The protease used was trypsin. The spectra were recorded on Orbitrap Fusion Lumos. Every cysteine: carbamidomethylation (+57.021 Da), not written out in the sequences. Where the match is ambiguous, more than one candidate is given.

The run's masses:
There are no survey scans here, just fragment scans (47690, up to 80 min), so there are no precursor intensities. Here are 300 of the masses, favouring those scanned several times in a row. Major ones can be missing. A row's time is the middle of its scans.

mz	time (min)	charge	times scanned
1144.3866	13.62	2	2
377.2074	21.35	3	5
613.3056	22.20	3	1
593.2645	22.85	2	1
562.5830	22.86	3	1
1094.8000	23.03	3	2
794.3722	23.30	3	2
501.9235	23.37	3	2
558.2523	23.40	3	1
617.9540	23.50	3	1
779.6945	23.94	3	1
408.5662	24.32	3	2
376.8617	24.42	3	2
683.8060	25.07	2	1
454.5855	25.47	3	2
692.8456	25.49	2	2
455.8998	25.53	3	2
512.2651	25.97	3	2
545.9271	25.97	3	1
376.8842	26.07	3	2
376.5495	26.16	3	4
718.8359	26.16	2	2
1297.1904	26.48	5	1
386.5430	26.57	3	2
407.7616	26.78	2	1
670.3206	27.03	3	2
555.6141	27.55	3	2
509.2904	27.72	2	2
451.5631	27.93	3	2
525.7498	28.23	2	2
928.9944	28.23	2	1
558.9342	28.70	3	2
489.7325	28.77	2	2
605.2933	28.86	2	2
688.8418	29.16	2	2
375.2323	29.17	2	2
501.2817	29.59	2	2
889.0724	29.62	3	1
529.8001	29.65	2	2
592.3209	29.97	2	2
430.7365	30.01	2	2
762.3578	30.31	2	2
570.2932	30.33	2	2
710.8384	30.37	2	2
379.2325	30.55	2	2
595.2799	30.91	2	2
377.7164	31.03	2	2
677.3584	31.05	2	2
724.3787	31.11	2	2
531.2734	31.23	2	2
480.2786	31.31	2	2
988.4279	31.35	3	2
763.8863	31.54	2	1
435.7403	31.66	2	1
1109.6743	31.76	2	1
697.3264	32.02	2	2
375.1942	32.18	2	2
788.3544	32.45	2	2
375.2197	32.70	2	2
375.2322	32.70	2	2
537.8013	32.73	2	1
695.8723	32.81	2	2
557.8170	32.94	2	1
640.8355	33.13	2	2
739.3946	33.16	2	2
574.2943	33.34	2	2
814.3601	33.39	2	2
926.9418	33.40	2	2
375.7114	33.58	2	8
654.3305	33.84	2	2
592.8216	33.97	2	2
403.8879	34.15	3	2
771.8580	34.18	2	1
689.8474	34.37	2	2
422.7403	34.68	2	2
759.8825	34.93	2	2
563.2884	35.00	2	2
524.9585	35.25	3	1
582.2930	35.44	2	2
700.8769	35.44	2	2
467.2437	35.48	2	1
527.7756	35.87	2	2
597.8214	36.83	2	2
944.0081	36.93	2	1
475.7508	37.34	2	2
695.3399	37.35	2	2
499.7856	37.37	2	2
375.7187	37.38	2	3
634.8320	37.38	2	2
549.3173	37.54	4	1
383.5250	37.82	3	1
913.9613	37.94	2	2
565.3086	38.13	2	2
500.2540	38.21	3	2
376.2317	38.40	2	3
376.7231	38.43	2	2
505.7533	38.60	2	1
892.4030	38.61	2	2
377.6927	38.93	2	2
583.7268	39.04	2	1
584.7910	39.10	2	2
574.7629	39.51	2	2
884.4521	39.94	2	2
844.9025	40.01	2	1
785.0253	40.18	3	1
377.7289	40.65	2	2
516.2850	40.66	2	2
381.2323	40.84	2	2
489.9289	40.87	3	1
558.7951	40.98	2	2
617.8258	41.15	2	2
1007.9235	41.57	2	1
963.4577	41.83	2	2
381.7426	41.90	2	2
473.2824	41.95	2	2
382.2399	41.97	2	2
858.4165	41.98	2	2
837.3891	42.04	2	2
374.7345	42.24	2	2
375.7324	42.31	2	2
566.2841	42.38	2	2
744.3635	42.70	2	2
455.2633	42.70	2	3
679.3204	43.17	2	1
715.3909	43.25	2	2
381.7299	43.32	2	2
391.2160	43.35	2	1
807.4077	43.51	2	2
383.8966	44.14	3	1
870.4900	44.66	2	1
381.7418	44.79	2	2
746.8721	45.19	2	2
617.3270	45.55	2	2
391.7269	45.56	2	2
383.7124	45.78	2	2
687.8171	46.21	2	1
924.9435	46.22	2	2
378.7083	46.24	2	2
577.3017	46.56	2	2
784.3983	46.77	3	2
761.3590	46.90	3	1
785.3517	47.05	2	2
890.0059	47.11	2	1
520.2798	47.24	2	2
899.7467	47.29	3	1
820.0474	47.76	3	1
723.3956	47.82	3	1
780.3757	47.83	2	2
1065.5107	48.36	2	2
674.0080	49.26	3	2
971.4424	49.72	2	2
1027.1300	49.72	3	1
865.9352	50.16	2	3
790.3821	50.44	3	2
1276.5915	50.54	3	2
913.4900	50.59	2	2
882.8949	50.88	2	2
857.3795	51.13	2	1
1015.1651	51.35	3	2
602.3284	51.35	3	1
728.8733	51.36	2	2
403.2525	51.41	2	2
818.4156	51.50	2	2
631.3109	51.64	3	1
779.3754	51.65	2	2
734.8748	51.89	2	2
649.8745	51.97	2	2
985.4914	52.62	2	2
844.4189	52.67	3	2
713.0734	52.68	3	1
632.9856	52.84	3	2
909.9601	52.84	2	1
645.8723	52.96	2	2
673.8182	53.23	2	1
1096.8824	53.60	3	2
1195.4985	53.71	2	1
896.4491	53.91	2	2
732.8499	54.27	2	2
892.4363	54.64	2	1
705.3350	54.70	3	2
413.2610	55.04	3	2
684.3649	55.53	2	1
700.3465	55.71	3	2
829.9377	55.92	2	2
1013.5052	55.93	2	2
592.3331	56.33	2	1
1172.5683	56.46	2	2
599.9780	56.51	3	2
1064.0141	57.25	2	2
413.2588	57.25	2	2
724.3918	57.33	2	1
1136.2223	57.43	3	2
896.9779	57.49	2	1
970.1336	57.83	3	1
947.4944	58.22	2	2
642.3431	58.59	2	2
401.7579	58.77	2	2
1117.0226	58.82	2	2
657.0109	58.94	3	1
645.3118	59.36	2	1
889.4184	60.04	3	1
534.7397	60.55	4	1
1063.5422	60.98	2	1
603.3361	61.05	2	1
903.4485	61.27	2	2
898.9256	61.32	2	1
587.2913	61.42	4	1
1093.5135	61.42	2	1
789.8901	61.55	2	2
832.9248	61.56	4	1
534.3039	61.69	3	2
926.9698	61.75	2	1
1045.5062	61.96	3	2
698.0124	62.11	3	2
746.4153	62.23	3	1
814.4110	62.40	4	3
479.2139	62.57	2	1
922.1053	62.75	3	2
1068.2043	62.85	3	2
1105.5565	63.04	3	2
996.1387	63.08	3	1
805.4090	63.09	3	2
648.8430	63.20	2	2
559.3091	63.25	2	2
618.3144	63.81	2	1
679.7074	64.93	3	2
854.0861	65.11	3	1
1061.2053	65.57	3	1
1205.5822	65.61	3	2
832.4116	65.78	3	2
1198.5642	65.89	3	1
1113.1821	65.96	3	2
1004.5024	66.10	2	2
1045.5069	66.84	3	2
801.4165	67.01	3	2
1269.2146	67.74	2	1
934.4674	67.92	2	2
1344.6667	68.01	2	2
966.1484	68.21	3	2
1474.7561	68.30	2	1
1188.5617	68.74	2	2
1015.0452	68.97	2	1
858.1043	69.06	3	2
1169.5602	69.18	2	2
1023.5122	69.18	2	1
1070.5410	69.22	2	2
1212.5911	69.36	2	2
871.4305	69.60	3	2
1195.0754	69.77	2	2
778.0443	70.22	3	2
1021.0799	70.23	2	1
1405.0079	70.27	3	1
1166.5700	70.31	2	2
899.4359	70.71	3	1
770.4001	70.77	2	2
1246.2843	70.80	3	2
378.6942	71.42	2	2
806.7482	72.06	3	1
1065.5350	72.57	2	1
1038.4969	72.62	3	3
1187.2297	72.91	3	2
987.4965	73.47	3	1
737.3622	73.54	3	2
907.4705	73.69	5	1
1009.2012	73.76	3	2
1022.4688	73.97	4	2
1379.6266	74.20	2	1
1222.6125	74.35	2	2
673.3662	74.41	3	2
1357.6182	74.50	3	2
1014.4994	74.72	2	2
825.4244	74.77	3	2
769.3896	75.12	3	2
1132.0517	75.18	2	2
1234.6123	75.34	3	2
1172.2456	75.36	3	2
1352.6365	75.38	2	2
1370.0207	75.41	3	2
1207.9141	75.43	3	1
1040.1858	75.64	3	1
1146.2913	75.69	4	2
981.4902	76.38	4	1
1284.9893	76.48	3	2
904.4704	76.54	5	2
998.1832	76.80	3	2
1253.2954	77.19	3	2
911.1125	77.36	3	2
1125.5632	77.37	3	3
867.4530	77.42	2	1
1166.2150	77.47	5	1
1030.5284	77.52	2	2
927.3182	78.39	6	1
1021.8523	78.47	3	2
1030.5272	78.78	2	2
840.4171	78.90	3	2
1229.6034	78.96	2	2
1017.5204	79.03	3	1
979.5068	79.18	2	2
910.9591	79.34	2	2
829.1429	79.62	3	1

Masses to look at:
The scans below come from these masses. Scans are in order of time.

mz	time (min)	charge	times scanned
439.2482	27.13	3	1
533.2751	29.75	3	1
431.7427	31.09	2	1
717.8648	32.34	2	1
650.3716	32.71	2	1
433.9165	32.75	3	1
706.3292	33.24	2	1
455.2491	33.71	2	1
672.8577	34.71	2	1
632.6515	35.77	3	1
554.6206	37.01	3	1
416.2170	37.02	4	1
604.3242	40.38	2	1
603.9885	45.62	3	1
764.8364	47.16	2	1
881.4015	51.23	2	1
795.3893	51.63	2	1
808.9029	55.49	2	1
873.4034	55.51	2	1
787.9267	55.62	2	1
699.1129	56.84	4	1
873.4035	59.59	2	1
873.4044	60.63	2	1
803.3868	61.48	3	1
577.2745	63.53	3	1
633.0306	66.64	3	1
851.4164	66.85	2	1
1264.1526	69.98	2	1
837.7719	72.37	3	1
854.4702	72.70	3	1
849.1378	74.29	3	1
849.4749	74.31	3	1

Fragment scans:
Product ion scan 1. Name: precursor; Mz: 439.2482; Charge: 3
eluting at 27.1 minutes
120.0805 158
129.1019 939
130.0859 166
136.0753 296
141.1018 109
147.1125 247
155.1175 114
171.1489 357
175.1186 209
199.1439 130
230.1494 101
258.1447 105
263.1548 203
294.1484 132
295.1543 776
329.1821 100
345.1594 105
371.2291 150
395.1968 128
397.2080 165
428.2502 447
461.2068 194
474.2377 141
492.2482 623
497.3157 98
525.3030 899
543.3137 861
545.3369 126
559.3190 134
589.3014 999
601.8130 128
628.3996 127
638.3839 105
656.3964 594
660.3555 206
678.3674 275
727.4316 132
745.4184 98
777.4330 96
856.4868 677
What each peak is: {"y1-H2O": 129.1019, "y1-NH3": 130.0859, "y1": 147.1125, "a2": 230.1494, "b2": 258.1447, "b5-H2O^2": 263.1548, "y2": 294.1484, "y5^2": 295.1543, "b3": 371.2291, "y3": 395.1968, "y4-CH4SO": 428.2502, "y4-H2O": 474.2377, "y4": 492.2482, "b5-H2O": 525.3030, "b5": 543.3137, "y5": 589.3014, "a6": 628.3996, "b6-H2O": 638.3839, "b6": 656.3964, "b7": 727.4316}
Hits: {"KEITALAPPTM[+15.9949]K": "99%"}

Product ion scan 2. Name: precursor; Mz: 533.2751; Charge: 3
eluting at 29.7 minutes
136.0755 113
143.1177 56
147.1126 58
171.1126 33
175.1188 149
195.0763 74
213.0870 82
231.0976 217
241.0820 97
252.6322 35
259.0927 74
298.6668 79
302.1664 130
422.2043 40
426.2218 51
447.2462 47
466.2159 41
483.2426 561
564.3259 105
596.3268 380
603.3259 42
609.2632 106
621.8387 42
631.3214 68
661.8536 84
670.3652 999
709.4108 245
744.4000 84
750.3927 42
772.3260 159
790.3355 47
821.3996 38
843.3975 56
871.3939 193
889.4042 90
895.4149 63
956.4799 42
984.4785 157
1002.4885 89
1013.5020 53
What each peak is: {"imm Y": 136.0755, "internal IG-CO": 143.1177, "internal IG": 171.1126, "y1": 175.1188, "internal PD": 213.0870, "a2": 231.0976, "b2-H2O": 241.0820, "b2": 259.0927, "y5^2": 298.6668, "y3": 426.2218, "y11^3": 447.2462, "y4-NH3": 466.2159, "y4": 483.2426, "y9^2": 564.3259, "y5": 596.3268, "b5-H2O": 609.2632, "y10^2": 621.8387, "internal PDRYV": 631.3214, "y11-NH3^2": 661.8536, "y11^2": 670.3652, "y6": 709.4108, "internal PDRYVL": 744.4000, "b6-H2O": 772.3260, "b6": 790.3355, "b7-H2O": 871.3939, "b7": 889.4042, "b8-H2O": 984.4785, "b8": 1002.4885}
Hits: {"EEPDRYVLIGNHR": "95%"}

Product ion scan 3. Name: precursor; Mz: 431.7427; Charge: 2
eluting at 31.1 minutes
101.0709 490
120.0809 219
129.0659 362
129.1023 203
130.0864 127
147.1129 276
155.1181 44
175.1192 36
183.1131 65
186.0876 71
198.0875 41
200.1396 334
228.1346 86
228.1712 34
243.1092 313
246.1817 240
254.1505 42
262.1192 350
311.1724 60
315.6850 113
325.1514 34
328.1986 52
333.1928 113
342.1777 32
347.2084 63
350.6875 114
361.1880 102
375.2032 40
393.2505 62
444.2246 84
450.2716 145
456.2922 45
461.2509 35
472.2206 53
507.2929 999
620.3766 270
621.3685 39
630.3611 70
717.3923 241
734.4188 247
What each peak is: {"a2": 101.0709, "imm F": 120.0809, "b2": 129.0659, "y1-H2O": 129.1023, "y1-NH3": 130.0864, "y1": 147.1129, "internal AN": 186.0876, "internal NI-CO": 200.1396, "internal NI": 228.1346, "y2-H2O": 228.1712, "b3": 243.1092, "y2": 246.1817, "y5^2": 254.1505, "internal GGF": 262.1192, "internal NIGG": 342.1777, "internal GGFV": 361.1880, "internal IGGF": 375.2032, "y3": 393.2505, "y4": 450.2716, "y5": 507.2929, "y6": 620.3766, "y7-NH3": 717.3923, "y7": 734.4188}
Hits: {"GANIGGFVK": "99%"}

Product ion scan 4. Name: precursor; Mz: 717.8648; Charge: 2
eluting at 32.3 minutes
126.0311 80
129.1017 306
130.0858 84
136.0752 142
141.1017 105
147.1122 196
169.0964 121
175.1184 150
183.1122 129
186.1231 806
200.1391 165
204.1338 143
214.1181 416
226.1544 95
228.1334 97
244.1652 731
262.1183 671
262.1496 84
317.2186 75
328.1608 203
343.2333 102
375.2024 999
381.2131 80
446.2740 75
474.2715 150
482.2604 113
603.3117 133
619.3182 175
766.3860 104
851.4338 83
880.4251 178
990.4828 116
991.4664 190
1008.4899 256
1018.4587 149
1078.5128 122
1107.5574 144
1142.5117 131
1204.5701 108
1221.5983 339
What each peak is: {"y1-H2O": 129.1017, "y1-NH3": 130.0858, "y1": 147.1122, "a2": 186.1231, "internal VQ-CO": 200.1391, "b2": 214.1181, "internal VQ": 228.1334, "internal NF": 262.1183, "b3": 328.1608, "y3": 381.2131, "y4": 482.2604, "y5": 619.3182, "y6": 766.3860, "y7": 880.4251, "y8-H2O": 990.4828, "y8-NH3": 991.4664, "y8": 1008.4899, "y9": 1107.5574, "y10-NH3": 1204.5701, "y10": 1221.5983}
Hits: {"NVNVQNFHTSFK": "90%"}

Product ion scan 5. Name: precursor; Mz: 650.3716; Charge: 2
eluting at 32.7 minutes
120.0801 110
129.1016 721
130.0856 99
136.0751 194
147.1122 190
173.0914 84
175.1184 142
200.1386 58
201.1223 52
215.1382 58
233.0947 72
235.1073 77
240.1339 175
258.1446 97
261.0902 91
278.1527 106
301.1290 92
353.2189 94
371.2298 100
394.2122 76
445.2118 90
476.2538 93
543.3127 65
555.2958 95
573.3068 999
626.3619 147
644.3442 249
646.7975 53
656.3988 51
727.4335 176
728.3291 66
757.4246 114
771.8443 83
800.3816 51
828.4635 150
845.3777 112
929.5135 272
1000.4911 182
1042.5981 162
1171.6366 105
Relative to scan 1, this peptide measures about 15.99 Da lighter. Shared peaks include that scan's b2, b3, b5, b6, b7 and y1. Moved by the same mass: that scan's y2 to 278.1527, y4 to 476.2538, y5 to 573.3068.
What each peak is: {"y1-H2O": 129.1016, "y1-NH3": 130.0856, "y1": 147.1122, "internal TA": 173.0914, "internal IT": 215.1382, "internal TM": 233.0947, "b2-H2O": 240.1339, "b2": 258.1446, "y2": 278.1527, "b3-H2O": 353.2189, "b3": 371.2298, "y4": 476.2538, "b5": 543.3127, "y5-H2O": 555.2958, "y5": 573.3068, "y6": 644.3442, "b6": 656.3988, "b7": 727.4335, "y7": 757.4246, "y8": 828.4635, "y9": 929.5135, "y10": 1042.5981, "y11": 1171.6366}
Hits: {"KEITALAPPTMK": "99%"}

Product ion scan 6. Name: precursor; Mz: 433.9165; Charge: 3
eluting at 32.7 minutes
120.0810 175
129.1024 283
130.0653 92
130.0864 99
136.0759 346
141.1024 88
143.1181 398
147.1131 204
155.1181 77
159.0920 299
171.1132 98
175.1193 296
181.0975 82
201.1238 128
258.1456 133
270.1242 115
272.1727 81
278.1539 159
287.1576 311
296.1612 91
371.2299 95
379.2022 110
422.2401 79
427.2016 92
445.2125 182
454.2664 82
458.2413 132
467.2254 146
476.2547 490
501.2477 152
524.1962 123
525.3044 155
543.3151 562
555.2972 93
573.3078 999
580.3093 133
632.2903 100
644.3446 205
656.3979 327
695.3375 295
Same neutral mass as scan 5, in a different charge state and at about the same time. The peaks in common include that scan's b3, b5, b6, y1, y2, y4, y5 and y6.
What each peak is: {"y1-H2O": 129.1024, "y1-NH3": 130.0864, "y1": 147.1131, "y3-H2O^2": 181.0975, "b2": 258.1456, "y2": 278.1539, "y5^2": 287.1576, "internal PPT": 296.1612, "b3": 371.2299, "y3": 379.2022, "internal PPTM": 427.2016, "b4-H2O": 454.2664, "y4-H2O": 458.2413, "y4": 476.2547, "b5-H2O": 525.3044, "b5": 543.3151, "y5-H2O": 555.2972, "y5": 573.3078, "y6": 644.3446, "b6": 656.3979}
Hits: {"KEITALAPPTMK": "99%"}

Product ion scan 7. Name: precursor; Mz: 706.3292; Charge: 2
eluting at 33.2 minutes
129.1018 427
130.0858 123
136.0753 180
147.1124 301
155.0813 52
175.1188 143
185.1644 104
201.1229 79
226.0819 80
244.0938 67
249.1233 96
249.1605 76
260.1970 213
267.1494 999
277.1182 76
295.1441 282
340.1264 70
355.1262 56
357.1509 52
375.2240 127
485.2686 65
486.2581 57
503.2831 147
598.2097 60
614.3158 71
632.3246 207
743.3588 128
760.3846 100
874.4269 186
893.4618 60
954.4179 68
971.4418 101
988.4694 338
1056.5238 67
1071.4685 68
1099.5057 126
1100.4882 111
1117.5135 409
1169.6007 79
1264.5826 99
What each peak is: {"y1-H2O": 129.1018, "y1-NH3": 130.0858, "y1": 147.1124, "internal EN-H2O": 226.0819, "internal EN": 244.0938, "internal FE-CO": 249.1233, "y2": 260.1970, "a2": 267.1494, "internal FE": 277.1182, "b2": 295.1441, "internal NNQ": 357.1509, "y3": 375.2240, "y4-H2O": 485.2686, "y4-NH3": 486.2581, "y4": 503.2831, "y5-H2O": 614.3158, "y5": 632.3246, "y6-NH3": 743.3588, "y6": 760.3846, "y7": 874.4269, "y8-NH3": 971.4418, "y8": 988.4694, "y9-H2O": 1099.5057, "y9-NH3": 1100.4882, "y9": 1117.5135, "y10": 1264.5826}
Hits: {"FFENNQEQDLK": "99%"}

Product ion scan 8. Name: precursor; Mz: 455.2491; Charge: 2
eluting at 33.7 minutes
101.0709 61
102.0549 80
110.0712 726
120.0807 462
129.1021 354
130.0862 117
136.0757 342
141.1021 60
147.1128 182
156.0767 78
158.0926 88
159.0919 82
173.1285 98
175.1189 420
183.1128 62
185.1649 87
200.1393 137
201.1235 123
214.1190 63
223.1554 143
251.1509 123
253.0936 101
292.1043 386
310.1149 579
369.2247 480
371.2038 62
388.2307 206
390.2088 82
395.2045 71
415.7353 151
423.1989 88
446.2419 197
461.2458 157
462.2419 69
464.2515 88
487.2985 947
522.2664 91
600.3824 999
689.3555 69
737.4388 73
What each peak is: {"imm H": 110.0712, "y1-NH3": 158.0926, "y1": 175.1189, "internal VN": 214.1190, "internal HL-CO": 223.1554, "internal HL": 251.1509, "internal DH": 253.0936, "b3-H2O": 292.1043, "b3": 310.1149, "y6^2": 369.2247, "y3-NH3": 371.2038, "y3": 388.2307, "a4": 395.2045, "b4": 423.1989, "precursor-H2O^2": 446.2419, "y4": 487.2985, "b5": 522.2664, "y5": 600.3824, "y6": 737.4388}
Hits: {"GDHLVNVR": "99%"}

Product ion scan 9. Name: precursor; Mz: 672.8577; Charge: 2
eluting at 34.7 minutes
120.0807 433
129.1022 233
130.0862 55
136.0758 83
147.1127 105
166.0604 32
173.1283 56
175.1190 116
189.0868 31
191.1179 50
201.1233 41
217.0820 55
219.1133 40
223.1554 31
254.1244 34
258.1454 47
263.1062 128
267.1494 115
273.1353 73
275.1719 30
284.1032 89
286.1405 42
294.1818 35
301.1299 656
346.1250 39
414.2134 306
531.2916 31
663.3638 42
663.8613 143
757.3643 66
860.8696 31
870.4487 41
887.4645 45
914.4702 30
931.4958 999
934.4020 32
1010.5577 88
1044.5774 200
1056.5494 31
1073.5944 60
What each peak is: {"imm Y": 136.0758, "y1": 175.1190, "a2": 273.1353, "b2": 301.1299, "b3": 414.2134, "y4-NH3": 531.2916, "y8-NH3": 914.4702, "y8": 931.4958, "y9": 1044.5774}
Hits: {"YHIPANTPYIR": "65%"}

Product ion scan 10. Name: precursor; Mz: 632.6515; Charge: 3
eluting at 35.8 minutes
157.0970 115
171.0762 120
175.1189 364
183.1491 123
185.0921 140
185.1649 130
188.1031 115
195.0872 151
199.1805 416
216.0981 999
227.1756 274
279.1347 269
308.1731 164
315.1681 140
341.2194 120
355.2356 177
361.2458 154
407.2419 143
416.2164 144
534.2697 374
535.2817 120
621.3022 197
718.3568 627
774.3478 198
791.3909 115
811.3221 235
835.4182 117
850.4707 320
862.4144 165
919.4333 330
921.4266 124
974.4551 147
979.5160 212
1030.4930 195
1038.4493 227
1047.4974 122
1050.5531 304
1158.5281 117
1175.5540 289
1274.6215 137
What each peak is: {"internal SP-CO": 157.0970, "y1": 175.1189, "internal SP": 185.0921, "a2": 188.1031, "internal GH": 195.0872, "b2": 216.0981, "internal LGH": 308.1731, "b3": 315.1681, "internal VLGH": 407.2419, "y4": 534.2697, "y5": 621.3022, "y6": 718.3568, "y15^2": 791.3909, "y8": 862.4144, "y9": 919.4333, "y10": 1047.4974, "y11-NH3": 1158.5281, "y11": 1175.5540, "y12": 1274.6215}
Hits: {"TNVLGHVQQGGSPSPFDR": "99%"}
Probable co-eluting peptide: TNAENEFVTIK, charge 2, m/z 633.32; its peaks: y3 361.2458, y7 850.4707, y8 979.5160, y9 1050.5531

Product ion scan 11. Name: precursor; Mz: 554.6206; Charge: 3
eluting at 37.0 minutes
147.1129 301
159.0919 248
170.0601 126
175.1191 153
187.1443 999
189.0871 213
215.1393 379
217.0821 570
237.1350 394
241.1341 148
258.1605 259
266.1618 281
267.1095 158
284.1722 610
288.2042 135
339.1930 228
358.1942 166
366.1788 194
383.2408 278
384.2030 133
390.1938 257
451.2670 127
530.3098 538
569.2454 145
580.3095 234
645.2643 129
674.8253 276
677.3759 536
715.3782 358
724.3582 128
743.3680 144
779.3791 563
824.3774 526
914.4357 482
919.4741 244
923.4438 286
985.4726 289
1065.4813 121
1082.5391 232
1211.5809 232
What each peak is: {"y1": 147.1129, "a2": 187.1443, "b2": 215.1393, "internal VH": 237.1350, "y2-H2O": 266.1618, "internal HE": 267.1095, "y2": 284.1722, "y5^2": 339.1930, "internal VHE": 366.1788, "y3": 383.2408, "internal FVH": 384.2030, "b4": 451.2670, "y4": 530.3098, "b5": 580.3095, "y12^2": 674.8253, "y5": 677.3759, "a6": 715.3782, "y13^2": 724.3582, "b6": 743.3680, "b9": 914.4357, "y9": 919.4741, "b10": 985.4726, "y10": 1082.5391, "y11": 1211.5809}
Hits: {"TLVHEYGGGAFFVHK": "99%"}

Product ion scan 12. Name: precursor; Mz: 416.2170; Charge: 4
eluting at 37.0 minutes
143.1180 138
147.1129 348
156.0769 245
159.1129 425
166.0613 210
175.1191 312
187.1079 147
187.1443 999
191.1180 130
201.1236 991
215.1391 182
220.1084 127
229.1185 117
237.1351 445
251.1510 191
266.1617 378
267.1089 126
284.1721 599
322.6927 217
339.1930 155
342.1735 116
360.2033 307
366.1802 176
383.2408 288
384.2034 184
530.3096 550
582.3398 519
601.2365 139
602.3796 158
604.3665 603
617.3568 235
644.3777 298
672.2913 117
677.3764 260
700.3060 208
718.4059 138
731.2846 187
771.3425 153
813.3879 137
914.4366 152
The same neutral mass as scan 11, in a different charge state and at about the same time. Shared peaks include scan 11's b2, b9, y1, y2, y3, y4, y5 and y5^2.
What each peak is: {"y1": 147.1129, "a2": 187.1443, "b2": 215.1391, "y2-H2O": 266.1617, "y2": 284.1721, "y5^2": 339.1930, "internal VHE": 366.1802, "y3": 383.2408, "internal FVH": 384.2034, "y4": 530.3096, "y5": 677.3764, "b9": 914.4366}
Hits: {"TLVHEYGGGAFFVHK": "99%"}

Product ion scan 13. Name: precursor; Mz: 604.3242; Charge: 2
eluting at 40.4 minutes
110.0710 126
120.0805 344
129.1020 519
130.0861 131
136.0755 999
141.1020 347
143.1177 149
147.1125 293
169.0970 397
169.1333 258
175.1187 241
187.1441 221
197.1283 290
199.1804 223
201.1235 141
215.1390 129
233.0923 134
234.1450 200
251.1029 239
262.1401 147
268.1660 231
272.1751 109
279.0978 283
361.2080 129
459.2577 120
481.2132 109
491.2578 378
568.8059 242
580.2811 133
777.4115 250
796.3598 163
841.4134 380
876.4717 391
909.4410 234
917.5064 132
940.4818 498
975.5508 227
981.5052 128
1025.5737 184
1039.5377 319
What each peak is: {"imm F": 120.0805, "y1-H2O": 129.1020, "y1-NH3": 130.0861, "a2": 141.1020, "y1": 147.1125, "b2": 169.0970, "y2": 262.1401, "b3": 268.1660, "y3": 361.2080, "internal VSM[+15.9949]F": 481.2132, "y10^2": 568.8059, "y7-CH4SO": 777.4115, "y7": 841.4134, "y8": 940.4818, "y9-CH4SO": 975.5508}
Hits: {"APVVSM[+15.9949]FVVDK": "99%"}

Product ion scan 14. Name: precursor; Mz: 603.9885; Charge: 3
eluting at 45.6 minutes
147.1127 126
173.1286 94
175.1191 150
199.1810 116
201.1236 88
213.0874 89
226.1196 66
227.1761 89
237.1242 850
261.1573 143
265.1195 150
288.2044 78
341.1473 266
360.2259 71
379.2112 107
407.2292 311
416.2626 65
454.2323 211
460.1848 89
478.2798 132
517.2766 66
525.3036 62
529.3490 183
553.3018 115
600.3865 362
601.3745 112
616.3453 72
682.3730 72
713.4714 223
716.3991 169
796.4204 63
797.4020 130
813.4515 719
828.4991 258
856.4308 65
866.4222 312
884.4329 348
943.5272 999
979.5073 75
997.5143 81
What each peak is: {"y1": 147.1127, "y2": 261.1573, "internal PDQ": 341.1473, "y3": 360.2259, "b4": 379.2112, "y7^2": 407.2292, "internal LPDQ": 454.2323, "b5": 478.2798, "internal PDQLV": 553.3018, "y5": 601.3745, "b7": 682.3730, "y6": 716.3991, "y7-NH3": 796.4204, "b8": 797.4020, "y7": 813.4515, "a9": 856.4308, "b9-H2O": 866.4222, "b9": 884.4329, "b10-H2O": 979.5073, "b10": 997.5143}
Hits: {"LAGHVGFDSLPDQLVNK": "99%"}

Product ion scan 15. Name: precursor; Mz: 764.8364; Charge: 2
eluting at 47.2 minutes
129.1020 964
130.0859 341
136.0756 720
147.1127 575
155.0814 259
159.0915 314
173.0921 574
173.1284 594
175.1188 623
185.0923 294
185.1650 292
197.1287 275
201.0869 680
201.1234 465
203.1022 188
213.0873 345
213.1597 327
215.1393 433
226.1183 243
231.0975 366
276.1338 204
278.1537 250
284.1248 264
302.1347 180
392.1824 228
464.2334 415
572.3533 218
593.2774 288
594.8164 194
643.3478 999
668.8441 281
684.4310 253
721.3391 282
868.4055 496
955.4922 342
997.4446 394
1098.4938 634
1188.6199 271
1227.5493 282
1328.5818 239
What each peak is: {"y1-H2O": 129.1020, "y1-NH3": 130.0859, "y1": 147.1127, "imm W": 159.0915, "a2": 173.0921, "b2": 201.0869, "y2": 278.1537, "b3-H2O": 284.1248, "b3": 302.1347, "y3": 464.2334, "y4": 593.2774, "y5": 721.3391, "y6": 868.4055, "y7": 997.4446, "y8": 1098.4938, "y9": 1227.5493, "y10": 1328.5818}
Hits: {"AETETEFQEWMK": "99%"}

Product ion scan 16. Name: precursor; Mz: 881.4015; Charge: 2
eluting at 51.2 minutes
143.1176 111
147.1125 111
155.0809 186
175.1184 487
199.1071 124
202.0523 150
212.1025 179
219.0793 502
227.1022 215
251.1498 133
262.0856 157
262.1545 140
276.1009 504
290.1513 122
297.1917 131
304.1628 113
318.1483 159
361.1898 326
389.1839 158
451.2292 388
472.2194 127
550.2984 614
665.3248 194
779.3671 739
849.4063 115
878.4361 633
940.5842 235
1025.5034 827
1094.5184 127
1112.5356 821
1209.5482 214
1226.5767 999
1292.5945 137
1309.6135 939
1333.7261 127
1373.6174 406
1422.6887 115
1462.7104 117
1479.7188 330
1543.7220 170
What each peak is: {"b2-CH4SO": 155.0809, "y1": 175.1184, "b3-CH4SO": 212.1025, "b2": 219.0793, "internal M[+15.9949]N": 262.0856, "b3": 276.1009, "y2": 304.1628, "internal M[+15.9949]GI": 318.1483, "a4": 361.1898, "b4": 389.1839, "y3": 451.2292, "b5-CH4SO": 472.2194, "y4": 550.2984, "y5": 665.3248, "y6": 779.3671, "y7": 878.4361, "y8": 1025.5034, "y9-H2O": 1094.5184, "y9": 1112.5356, "y10-NH3": 1209.5482, "y10": 1226.5767, "y11-CH4SO": 1309.6135, "y11": 1373.6174, "y13-CH4SO": 1479.7188, "y13": 1543.7220}
Hits: {"AM[+15.9949]GIM[+15.9949]NSFVNDVFER": "99%"}

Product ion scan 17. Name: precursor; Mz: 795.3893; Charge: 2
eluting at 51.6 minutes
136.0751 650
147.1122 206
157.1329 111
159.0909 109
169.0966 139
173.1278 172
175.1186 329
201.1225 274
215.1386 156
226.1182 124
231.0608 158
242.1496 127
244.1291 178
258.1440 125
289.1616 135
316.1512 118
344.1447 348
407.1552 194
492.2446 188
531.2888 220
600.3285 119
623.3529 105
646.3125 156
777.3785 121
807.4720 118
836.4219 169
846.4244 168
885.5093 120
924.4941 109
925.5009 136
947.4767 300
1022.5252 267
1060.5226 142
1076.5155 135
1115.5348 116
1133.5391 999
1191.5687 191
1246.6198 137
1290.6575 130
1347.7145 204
What each peak is: {"internal TV-CO": 173.1278, "y1": 175.1186, "internal TV": 201.1225, "b2": 231.0608, "y2": 289.1616, "a3": 316.1512, "b3": 344.1447, "y4": 531.2888, "y5": 646.3125, "y7": 846.4244, "y8": 947.4767, "y9": 1076.5155, "y10-H2O": 1115.5348, "y10": 1133.5391, "y11": 1246.6198}
Hits: {"DDLIGETTVDLENR": "99%"}

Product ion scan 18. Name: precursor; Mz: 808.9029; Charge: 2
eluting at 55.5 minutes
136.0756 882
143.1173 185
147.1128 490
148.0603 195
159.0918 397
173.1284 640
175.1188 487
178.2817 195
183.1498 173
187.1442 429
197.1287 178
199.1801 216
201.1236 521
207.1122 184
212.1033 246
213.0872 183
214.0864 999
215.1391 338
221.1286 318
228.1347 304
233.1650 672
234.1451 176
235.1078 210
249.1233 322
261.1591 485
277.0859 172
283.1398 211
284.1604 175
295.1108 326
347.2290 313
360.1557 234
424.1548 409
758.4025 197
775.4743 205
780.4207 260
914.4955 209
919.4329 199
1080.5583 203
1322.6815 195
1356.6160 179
What each peak is: {"imm Y": 136.0756, "y1": 147.1128, "y2": 234.1451, "b2": 295.1108, "y3": 347.2290, "b3-CH4SO": 360.1557, "b3": 424.1548, "y9": 1080.5583, "y11": 1322.6815}
Hits: {"FM[+15.9949]EIQEAYEILSK": "90%"}

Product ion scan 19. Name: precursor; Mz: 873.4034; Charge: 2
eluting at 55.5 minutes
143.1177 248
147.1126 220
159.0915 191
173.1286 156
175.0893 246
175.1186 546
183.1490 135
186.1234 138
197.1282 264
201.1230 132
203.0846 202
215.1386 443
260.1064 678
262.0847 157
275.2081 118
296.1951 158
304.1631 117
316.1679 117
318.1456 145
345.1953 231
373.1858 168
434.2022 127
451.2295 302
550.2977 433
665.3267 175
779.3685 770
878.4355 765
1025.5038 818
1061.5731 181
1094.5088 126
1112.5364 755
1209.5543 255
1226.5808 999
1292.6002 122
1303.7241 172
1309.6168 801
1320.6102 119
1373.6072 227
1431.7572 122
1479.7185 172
Relative to scan 16, this peptide measures about 16.00 Da lighter. Recurring here: scan 16's y4, y5, y6, y7, y8, y9, y10 and y11. Moved by the same mass: scan 16's b2 to 203.0846, b3 to 260.1064, b4 to 373.1858.
What each peak is: {"a2": 175.0893, "y1": 175.1186, "b2": 203.0846, "b3": 260.1064, "internal M[+15.9949]N": 262.0847, "y2": 304.1631, "internal GIM[+15.9949]": 318.1456, "a4": 345.1953, "b4": 373.1858, "y3-NH3": 434.2022, "y3": 451.2295, "y4": 550.2977, "y5": 665.3267, "y6": 779.3685, "y7": 878.4355, "y8": 1025.5038, "y9": 1112.5364, "y10-NH3": 1209.5543, "y10": 1226.5808, "y11-CH4SO": 1309.6168, "y11": 1373.6072, "y13-CH4SO": 1479.7185}
Hits: {"AMGIM[+15.9949]NSFVNDVFER": "99%"}

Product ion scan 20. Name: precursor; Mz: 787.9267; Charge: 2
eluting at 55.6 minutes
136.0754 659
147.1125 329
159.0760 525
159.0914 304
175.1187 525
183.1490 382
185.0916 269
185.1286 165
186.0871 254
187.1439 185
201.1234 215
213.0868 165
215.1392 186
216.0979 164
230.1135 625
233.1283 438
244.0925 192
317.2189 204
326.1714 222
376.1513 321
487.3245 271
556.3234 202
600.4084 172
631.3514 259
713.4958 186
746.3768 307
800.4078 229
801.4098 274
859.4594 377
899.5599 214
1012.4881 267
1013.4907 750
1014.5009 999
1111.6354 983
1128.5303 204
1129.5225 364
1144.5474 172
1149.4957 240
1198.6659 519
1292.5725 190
What each peak is: {"y1": 147.1125, "b2": 159.0760, "b3": 230.1135, "y3": 317.2189, "y5": 487.3245, "y11^2": 556.3234, "y6": 600.4084, "y7": 713.4958, "y9": 899.5599, "y11": 1111.6354, "y12": 1198.6659}
Hits: {"SAAFSPDGELLAVGLK": "99%"}

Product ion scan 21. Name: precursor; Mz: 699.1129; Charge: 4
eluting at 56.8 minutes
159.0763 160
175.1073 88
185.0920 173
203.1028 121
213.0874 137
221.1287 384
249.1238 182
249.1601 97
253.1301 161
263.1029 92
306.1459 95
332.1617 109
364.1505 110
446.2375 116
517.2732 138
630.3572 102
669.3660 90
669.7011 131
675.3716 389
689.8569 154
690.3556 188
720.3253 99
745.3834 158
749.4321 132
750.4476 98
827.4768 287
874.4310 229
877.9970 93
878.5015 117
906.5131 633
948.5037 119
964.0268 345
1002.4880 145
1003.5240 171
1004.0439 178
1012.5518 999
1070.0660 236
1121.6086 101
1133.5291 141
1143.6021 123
What each peak is: {"b2": 159.0763, "internal TT-CO": 175.1073, "internal DP-CO": 185.0920, "internal TT": 203.1028, "internal DP": 213.0874, "internal FT-CO": 221.1287, "internal FT": 249.1238, "internal FD": 263.1029, "b3": 306.1459, "internal TFD": 364.1505, "y18^3": 675.3716, "y12^2": 749.4321, "y15^2": 877.9970, "y15^2+i": 878.5015, "y16^2": 906.5131, "y17^2": 964.0268, "y18-NH3^2": 1004.0439, "y18^2": 1012.5518, "y19^2": 1070.0660, "y20^2": 1143.6021}
Hits: {"SAFTTFDPDGSGIINEDRLRPLLMK": "90%"}
Probable co-eluting peptide: QLEADYLQMQEDLAAAER, charge 3, m/z 698.67; its peaks: y4 446.2375, y5 517.2732, y6 630.3572, b6 720.3253, y7 745.3834, y8 874.4310, y9 1002.4880, y10 1133.5291

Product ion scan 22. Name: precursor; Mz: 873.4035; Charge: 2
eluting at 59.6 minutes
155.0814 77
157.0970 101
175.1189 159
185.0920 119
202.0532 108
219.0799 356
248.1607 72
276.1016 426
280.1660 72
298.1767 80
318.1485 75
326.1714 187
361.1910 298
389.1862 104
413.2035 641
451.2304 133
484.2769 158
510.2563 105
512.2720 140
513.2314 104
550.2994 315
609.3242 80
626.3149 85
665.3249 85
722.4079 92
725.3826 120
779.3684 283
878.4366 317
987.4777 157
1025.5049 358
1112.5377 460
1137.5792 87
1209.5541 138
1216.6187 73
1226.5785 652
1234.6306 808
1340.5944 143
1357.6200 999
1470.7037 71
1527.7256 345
The same precursor as scan 19, but 4 min later. A modification may sit on another residue here, which would move the fragments between the two sites. The peaks in common include that scan's y3, y4, y5, y6, y7, y8, y9 and y10.
What each peak is: {"b2-CH4SO": 155.0814, "y1": 175.1189, "b2": 219.0799, "b3": 276.1016, "internal M[+15.9949]GI": 318.1485, "a4": 361.1910, "b4": 389.1862, "y3": 451.2304, "y4": 550.2994, "y5": 665.3249, "y6": 779.3684, "y7": 878.4366, "y8": 1025.5049, "y9": 1112.5377, "y10-NH3": 1209.5541, "y10": 1226.5785, "y11-NH3": 1340.5944, "y11": 1357.6200, "y12": 1470.7037, "y13": 1527.7256}
Hits: {"AM[+15.9949]GIMNSFVNDVFER": "99%"}

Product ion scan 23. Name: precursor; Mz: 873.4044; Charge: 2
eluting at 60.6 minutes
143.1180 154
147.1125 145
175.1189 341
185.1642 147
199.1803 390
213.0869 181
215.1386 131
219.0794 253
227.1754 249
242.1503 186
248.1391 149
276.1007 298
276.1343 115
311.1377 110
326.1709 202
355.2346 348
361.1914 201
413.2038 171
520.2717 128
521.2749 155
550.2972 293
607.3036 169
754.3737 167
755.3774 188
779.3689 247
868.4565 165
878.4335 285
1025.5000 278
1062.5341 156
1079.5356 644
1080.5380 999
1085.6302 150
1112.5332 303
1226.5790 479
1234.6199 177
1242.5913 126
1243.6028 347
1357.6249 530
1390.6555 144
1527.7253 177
Same precursor as scan 22. Recurring here: scan 22's y4, y6, y7, y8, y9, y10, y11 and y13.
What each peak is: {"y1": 175.1189, "b2": 219.0794, "b3": 276.1007, "y4": 550.2972, "y6": 779.3689, "y7": 878.4335, "y8": 1025.5000, "y9": 1112.5332, "y10": 1226.5790, "y11": 1357.6249, "y13": 1527.7253}
Hits: {"AM[+15.9949]GIMNSFVNDVFER": "99%"}

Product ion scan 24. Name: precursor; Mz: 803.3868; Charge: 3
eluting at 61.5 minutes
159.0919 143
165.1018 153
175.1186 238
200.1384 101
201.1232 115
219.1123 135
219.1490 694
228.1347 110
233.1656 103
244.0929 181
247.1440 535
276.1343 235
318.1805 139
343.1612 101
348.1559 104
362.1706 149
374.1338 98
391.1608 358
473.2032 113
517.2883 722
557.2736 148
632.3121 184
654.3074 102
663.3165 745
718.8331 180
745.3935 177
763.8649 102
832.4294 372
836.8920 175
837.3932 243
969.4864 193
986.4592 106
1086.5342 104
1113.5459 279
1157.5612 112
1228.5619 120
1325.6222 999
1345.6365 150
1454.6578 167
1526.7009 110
What each peak is: {"imm W": 159.0919, "y1": 175.1186, "internal SI": 201.1232, "internal FA": 219.1123, "a2": 219.1490, "internal QD": 244.0929, "b2": 247.1440, "internal FQ": 276.1343, "internal VFA": 318.1805, "internal QDV": 343.1612, "internal FAE": 348.1559, "internal DVF": 362.1706, "internal FQD": 391.1608, "y4": 517.2883, "y10^2": 557.2736, "y5": 632.3121, "y12-H2O^2": 654.3074, "y12^2": 663.3165, "y13-H2O^2": 718.8331, "y6": 745.3935, "y7": 832.4294, "y15^2": 836.8920, "y15^2+i": 837.3932, "y8": 969.4864, "y10": 1113.5459, "y11": 1228.5619, "y12": 1325.6222, "y13": 1454.6578}
Hits: {"VFFQDVFAEPDGSHSIDGVWR": "99%"}

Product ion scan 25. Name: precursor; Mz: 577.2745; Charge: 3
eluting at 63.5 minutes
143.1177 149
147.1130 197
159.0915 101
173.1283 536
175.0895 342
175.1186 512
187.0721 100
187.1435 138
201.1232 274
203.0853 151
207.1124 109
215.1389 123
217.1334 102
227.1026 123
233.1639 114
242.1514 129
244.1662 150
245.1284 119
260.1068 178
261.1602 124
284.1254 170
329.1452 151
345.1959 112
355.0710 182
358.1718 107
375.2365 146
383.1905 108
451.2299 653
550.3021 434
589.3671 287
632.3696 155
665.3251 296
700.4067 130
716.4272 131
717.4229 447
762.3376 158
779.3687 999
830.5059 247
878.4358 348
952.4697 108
Relative to scan 19, the neutral mass is about 15.99 Da lighter. The peaks in common include scan 19's b2, b3, y1, y3, y4, y5, y6 and y7.
What each peak is: {"a2": 175.0895, "y1": 175.1186, "b2": 203.0853, "b3": 260.1068, "internal VND": 329.1452, "y3": 451.2299, "y4": 550.3021, "y5": 665.3251, "y6-NH3": 762.3376, "y6": 779.3687, "y7": 878.4358}
Hits: {"AMGIMNSFVNDVFER": "99%"}

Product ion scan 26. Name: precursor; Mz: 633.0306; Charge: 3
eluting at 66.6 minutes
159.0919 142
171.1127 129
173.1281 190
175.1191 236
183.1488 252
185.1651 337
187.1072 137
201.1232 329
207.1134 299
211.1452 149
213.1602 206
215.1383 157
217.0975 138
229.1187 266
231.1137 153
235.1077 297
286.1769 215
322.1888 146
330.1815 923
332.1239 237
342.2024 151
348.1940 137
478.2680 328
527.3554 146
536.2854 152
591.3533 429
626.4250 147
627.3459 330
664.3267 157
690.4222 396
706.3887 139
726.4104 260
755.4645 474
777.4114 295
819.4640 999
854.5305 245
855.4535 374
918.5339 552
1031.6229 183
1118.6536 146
What each peak is: nothing assigned
Hits: no reliable match
Some peaks fit a peptide that may have been co-isolated: FSLVEVIAM[+15.9949]IK, charge 2, m/z 633.36; its peaks: b2 235.1077, b3 348.1940, y4 478.2680, y5 591.3533, y6 690.4222, y7 819.4640, y8 918.5339, y9 1031.6229, y10 1118.6536

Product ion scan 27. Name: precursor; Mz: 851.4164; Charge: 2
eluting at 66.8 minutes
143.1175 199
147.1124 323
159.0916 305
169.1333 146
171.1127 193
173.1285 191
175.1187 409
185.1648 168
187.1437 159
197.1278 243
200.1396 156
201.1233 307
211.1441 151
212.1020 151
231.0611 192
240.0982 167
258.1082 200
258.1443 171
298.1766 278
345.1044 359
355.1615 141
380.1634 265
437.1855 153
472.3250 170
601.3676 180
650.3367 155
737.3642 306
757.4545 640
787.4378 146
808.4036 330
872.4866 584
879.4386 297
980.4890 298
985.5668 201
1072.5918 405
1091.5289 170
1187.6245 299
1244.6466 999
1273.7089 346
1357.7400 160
What each peak is: {"internal LG-CO": 143.1175, "internal LG": 171.1127, "internal SL-CO": 173.1285, "y1": 175.1187, "internal SL": 201.1233, "b2": 231.0611, "b3": 345.1044, "y4": 472.3250, "y5": 601.3676, "y7": 757.4545, "y8": 872.4866, "y9": 985.5668, "y10": 1072.5918, "y11": 1187.6245, "y12": 1244.6466, "y13": 1357.7400}
Hits: {"DDNLGDSLDGVEALIR": "99%"}

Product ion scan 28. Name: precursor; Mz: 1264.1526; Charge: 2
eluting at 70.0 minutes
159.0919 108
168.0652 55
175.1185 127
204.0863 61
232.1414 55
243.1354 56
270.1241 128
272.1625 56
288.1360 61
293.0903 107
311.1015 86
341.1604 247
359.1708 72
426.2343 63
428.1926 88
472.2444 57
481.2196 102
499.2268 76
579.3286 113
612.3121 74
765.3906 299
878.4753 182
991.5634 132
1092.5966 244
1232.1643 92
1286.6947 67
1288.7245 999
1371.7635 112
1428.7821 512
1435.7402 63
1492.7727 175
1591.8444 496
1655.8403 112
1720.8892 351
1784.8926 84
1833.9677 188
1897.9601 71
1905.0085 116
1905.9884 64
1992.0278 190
What each peak is: {"imm W": 159.0919, "y1": 175.1185, "internal LE": 243.1354, "b2-H2O": 270.1241, "internal AIS": 272.1625, "b2": 288.1360, "b3-H2O": 341.1604, "b3": 359.1708, "y5": 579.3286, "b6-H2O": 612.3121, "y7": 765.3906, "y8": 878.4753, "y9": 991.5634, "y10": 1092.5966, "y12": 1288.7245, "y13-CH4SO": 1371.7635, "y14-CH4SO": 1428.7821, "y13": 1435.7402, "y14": 1492.7727, "y15-CH4SO": 1591.8444, "y15": 1655.8403, "y16-CH4SO": 1720.8892, "y16": 1784.8926, "y17-CH4SO": 1833.9677, "y17": 1897.9601, "y18-CH4SO": 1905.0085}
Hits: {"WTAISALEYGM[+15.9949]PVTLIGESVFAR": "99%"}

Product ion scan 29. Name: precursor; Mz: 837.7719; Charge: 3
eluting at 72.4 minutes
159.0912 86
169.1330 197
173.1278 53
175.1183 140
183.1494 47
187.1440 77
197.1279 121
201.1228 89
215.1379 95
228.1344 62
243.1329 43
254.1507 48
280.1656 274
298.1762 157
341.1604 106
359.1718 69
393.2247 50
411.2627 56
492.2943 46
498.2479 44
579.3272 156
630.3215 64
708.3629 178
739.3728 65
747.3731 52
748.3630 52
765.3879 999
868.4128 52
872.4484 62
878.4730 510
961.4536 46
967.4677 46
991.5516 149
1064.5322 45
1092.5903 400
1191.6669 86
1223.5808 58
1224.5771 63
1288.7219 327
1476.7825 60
Compared with scan 28, this peptide measures about 16.00 Da lighter. Shared peaks include that scan's b3, y1, y5, y7, y8, y9, y10 and y12. Shifted by that mass: that scan's y14 to 1476.7825.
What each peak is: {"imm W": 159.0912, "internal PV-CO": 169.1330, "internal IS-CO": 173.1278, "y1": 175.1183, "internal TL-CO": 187.1440, "internal PV": 197.1279, "internal IS": 201.1228, "internal TL": 215.1379, "internal LE": 243.1329, "internal PVT-H2O": 280.1656, "internal PVT": 298.1762, "b3-H2O": 341.1604, "b3": 359.1718, "y3": 393.2247, "y4": 492.2943, "y5": 579.3272, "b6": 630.3215, "y6": 708.3629, "y7-H2O": 747.3731, "y7-NH3": 748.3630, "y7": 765.3879, "b8": 872.4484, "y8": 878.4730, "y9": 991.5516, "y10": 1092.5903, "y11": 1191.6669, "b11": 1223.5808, "b11+i": 1224.5771, "y12": 1288.7219, "y14": 1476.7825}
Hits: {"WTAISALEYGMPVTLIGESVFAR": "99%"}

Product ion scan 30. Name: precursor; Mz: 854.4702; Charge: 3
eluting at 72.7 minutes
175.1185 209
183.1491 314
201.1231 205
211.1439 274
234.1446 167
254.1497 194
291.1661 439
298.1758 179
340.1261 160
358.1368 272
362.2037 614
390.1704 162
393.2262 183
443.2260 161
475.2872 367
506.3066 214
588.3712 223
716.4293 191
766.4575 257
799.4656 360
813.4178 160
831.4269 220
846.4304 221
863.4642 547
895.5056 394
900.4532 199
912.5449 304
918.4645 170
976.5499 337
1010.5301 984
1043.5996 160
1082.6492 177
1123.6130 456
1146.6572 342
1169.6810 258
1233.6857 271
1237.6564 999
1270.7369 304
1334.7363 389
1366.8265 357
What each peak is: {"internal PI-CO": 183.1491, "internal IS": 201.1231, "internal PI": 211.1439, "y2": 234.1446, "b3-H2O": 254.1497, "y3": 291.1661, "internal ISP": 298.1758, "y4": 362.2037, "internal LM[+15.9949]E": 390.1704, "y5": 475.2872, "y6": 588.3712, "y7": 716.4293, "y8-CH4SO": 799.4656, "b8-H2O": 813.4178, "b8": 831.4269, "y8-NH3": 846.4304, "y8": 863.4642, "b9-H2O": 900.4532, "y9-CH4SO": 912.5449, "b9": 918.4645, "y9": 976.5499, "y11-CH4SO": 1082.6492, "y11": 1146.6572, "y12-CH4SO": 1169.6810, "y12": 1233.6857, "y13-CH4SO": 1270.7369, "y13": 1334.7363}
Hits: {"GTLM[+15.9949]ELGISPIVTSGLIM[+15.9949]QLLAGSK": "99%"}

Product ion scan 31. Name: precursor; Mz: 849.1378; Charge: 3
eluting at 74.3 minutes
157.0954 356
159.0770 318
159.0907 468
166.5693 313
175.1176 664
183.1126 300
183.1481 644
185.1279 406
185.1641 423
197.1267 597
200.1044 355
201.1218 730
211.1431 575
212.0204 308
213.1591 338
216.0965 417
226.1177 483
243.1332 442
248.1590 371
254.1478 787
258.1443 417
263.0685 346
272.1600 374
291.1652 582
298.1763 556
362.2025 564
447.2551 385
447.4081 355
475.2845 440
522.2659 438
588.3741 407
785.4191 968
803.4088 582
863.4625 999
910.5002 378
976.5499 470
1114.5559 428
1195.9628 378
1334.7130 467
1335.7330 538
Relative to scan 30, this peptide measures about 16.00 Da lighter. Shared peaks include that scan's y3, y4, y5, y6, y8, y9 and y13.
What each peak is: {"b2": 159.0770, "internal AGS": 216.0965, "b3-H2O": 254.1478, "internal GIS": 258.1443, "b3": 272.1600, "y3": 291.1652, "internal ISP": 298.1763, "y4": 362.2025, "y5": 475.2845, "y6": 588.3741, "y8": 863.4625, "y9": 976.5499, "y13": 1334.7130}
Hits: {"GTLMELGISPIVTSGLIM[+15.9949]QLLAGSK": "90%"}

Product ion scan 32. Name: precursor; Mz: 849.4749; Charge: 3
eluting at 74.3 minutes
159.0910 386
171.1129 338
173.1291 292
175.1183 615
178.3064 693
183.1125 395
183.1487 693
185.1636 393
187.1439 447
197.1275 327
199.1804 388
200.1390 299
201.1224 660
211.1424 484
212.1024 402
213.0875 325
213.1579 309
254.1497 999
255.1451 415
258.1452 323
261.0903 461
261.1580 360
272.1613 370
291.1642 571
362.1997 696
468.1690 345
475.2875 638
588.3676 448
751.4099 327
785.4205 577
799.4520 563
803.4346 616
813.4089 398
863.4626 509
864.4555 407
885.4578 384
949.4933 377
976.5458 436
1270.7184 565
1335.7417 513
What each peak is: {"b3-H2O": 254.1497, "internal GIS": 258.1452, "b3": 272.1613, "y3": 291.1642, "y4": 362.1997, "y5": 475.2875, "y6": 588.3676, "y8": 863.4626, "y9": 976.5458}
Hits: {"GTLMELGISPIVTSGLIM[+15.9949]QLLAGSK with an M+1 precursor": "90%"}

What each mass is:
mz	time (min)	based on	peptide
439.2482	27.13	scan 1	KEITALAPPTM[+15.9949]K
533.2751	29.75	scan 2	EEPDRYVLIGNHR
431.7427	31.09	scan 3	GANIGGFVK
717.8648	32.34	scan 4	NVNVQNFHTSFK
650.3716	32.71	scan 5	KEITALAPPTMK
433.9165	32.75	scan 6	KEITALAPPTMK
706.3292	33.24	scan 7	FFENNQEQDLK
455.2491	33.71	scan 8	GDHLVNVR
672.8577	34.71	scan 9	YHIPANTPYIR (uncertain)
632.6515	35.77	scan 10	TNVLGHVQQGGSPSPFDR
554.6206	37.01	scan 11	TLVHEYGGGAFFVHK
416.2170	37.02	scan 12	TLVHEYGGGAFFVHK
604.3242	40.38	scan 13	APVVSM[+15.9949]FVVDK
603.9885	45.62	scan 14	LAGHVGFDSLPDQLVNK
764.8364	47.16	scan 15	AETETEFQEWMK
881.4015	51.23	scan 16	AM[+15.9949]GIM[+15.9949]NSFVNDVFER
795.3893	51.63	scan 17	DDLIGETTVDLENR
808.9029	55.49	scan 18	FM[+15.9949]EIQEAYEILSK
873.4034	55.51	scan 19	AMGIM[+15.9949]NSFVNDVFER
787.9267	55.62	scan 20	SAAFSPDGELLAVGLK
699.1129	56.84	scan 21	SAFTTFDPDGSGIINEDRLRPLLMK
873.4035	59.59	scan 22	AM[+15.9949]GIMNSFVNDVFER
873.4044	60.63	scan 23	AM[+15.9949]GIMNSFVNDVFER
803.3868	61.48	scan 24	VFFQDVFAEPDGSHSIDGVWR
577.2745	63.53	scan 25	AMGIMNSFVNDVFER
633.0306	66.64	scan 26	unknown
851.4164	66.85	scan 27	DDNLGDSLDGVEALIR
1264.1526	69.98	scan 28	WTAISALEYGM[+15.9949]PVTLIGESVFAR
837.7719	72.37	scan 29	WTAISALEYGMPVTLIGESVFAR
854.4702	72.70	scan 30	GTLM[+15.9949]ELGISPIVTSGLIM[+15.9949]QLLAGSK
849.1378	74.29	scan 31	GTLMELGISPIVTSGLIM[+15.9949]QLLAGSK
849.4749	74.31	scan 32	GTLMELGISPIVTSGLIM[+15.9949]QLLAGSK with an M+1 precursor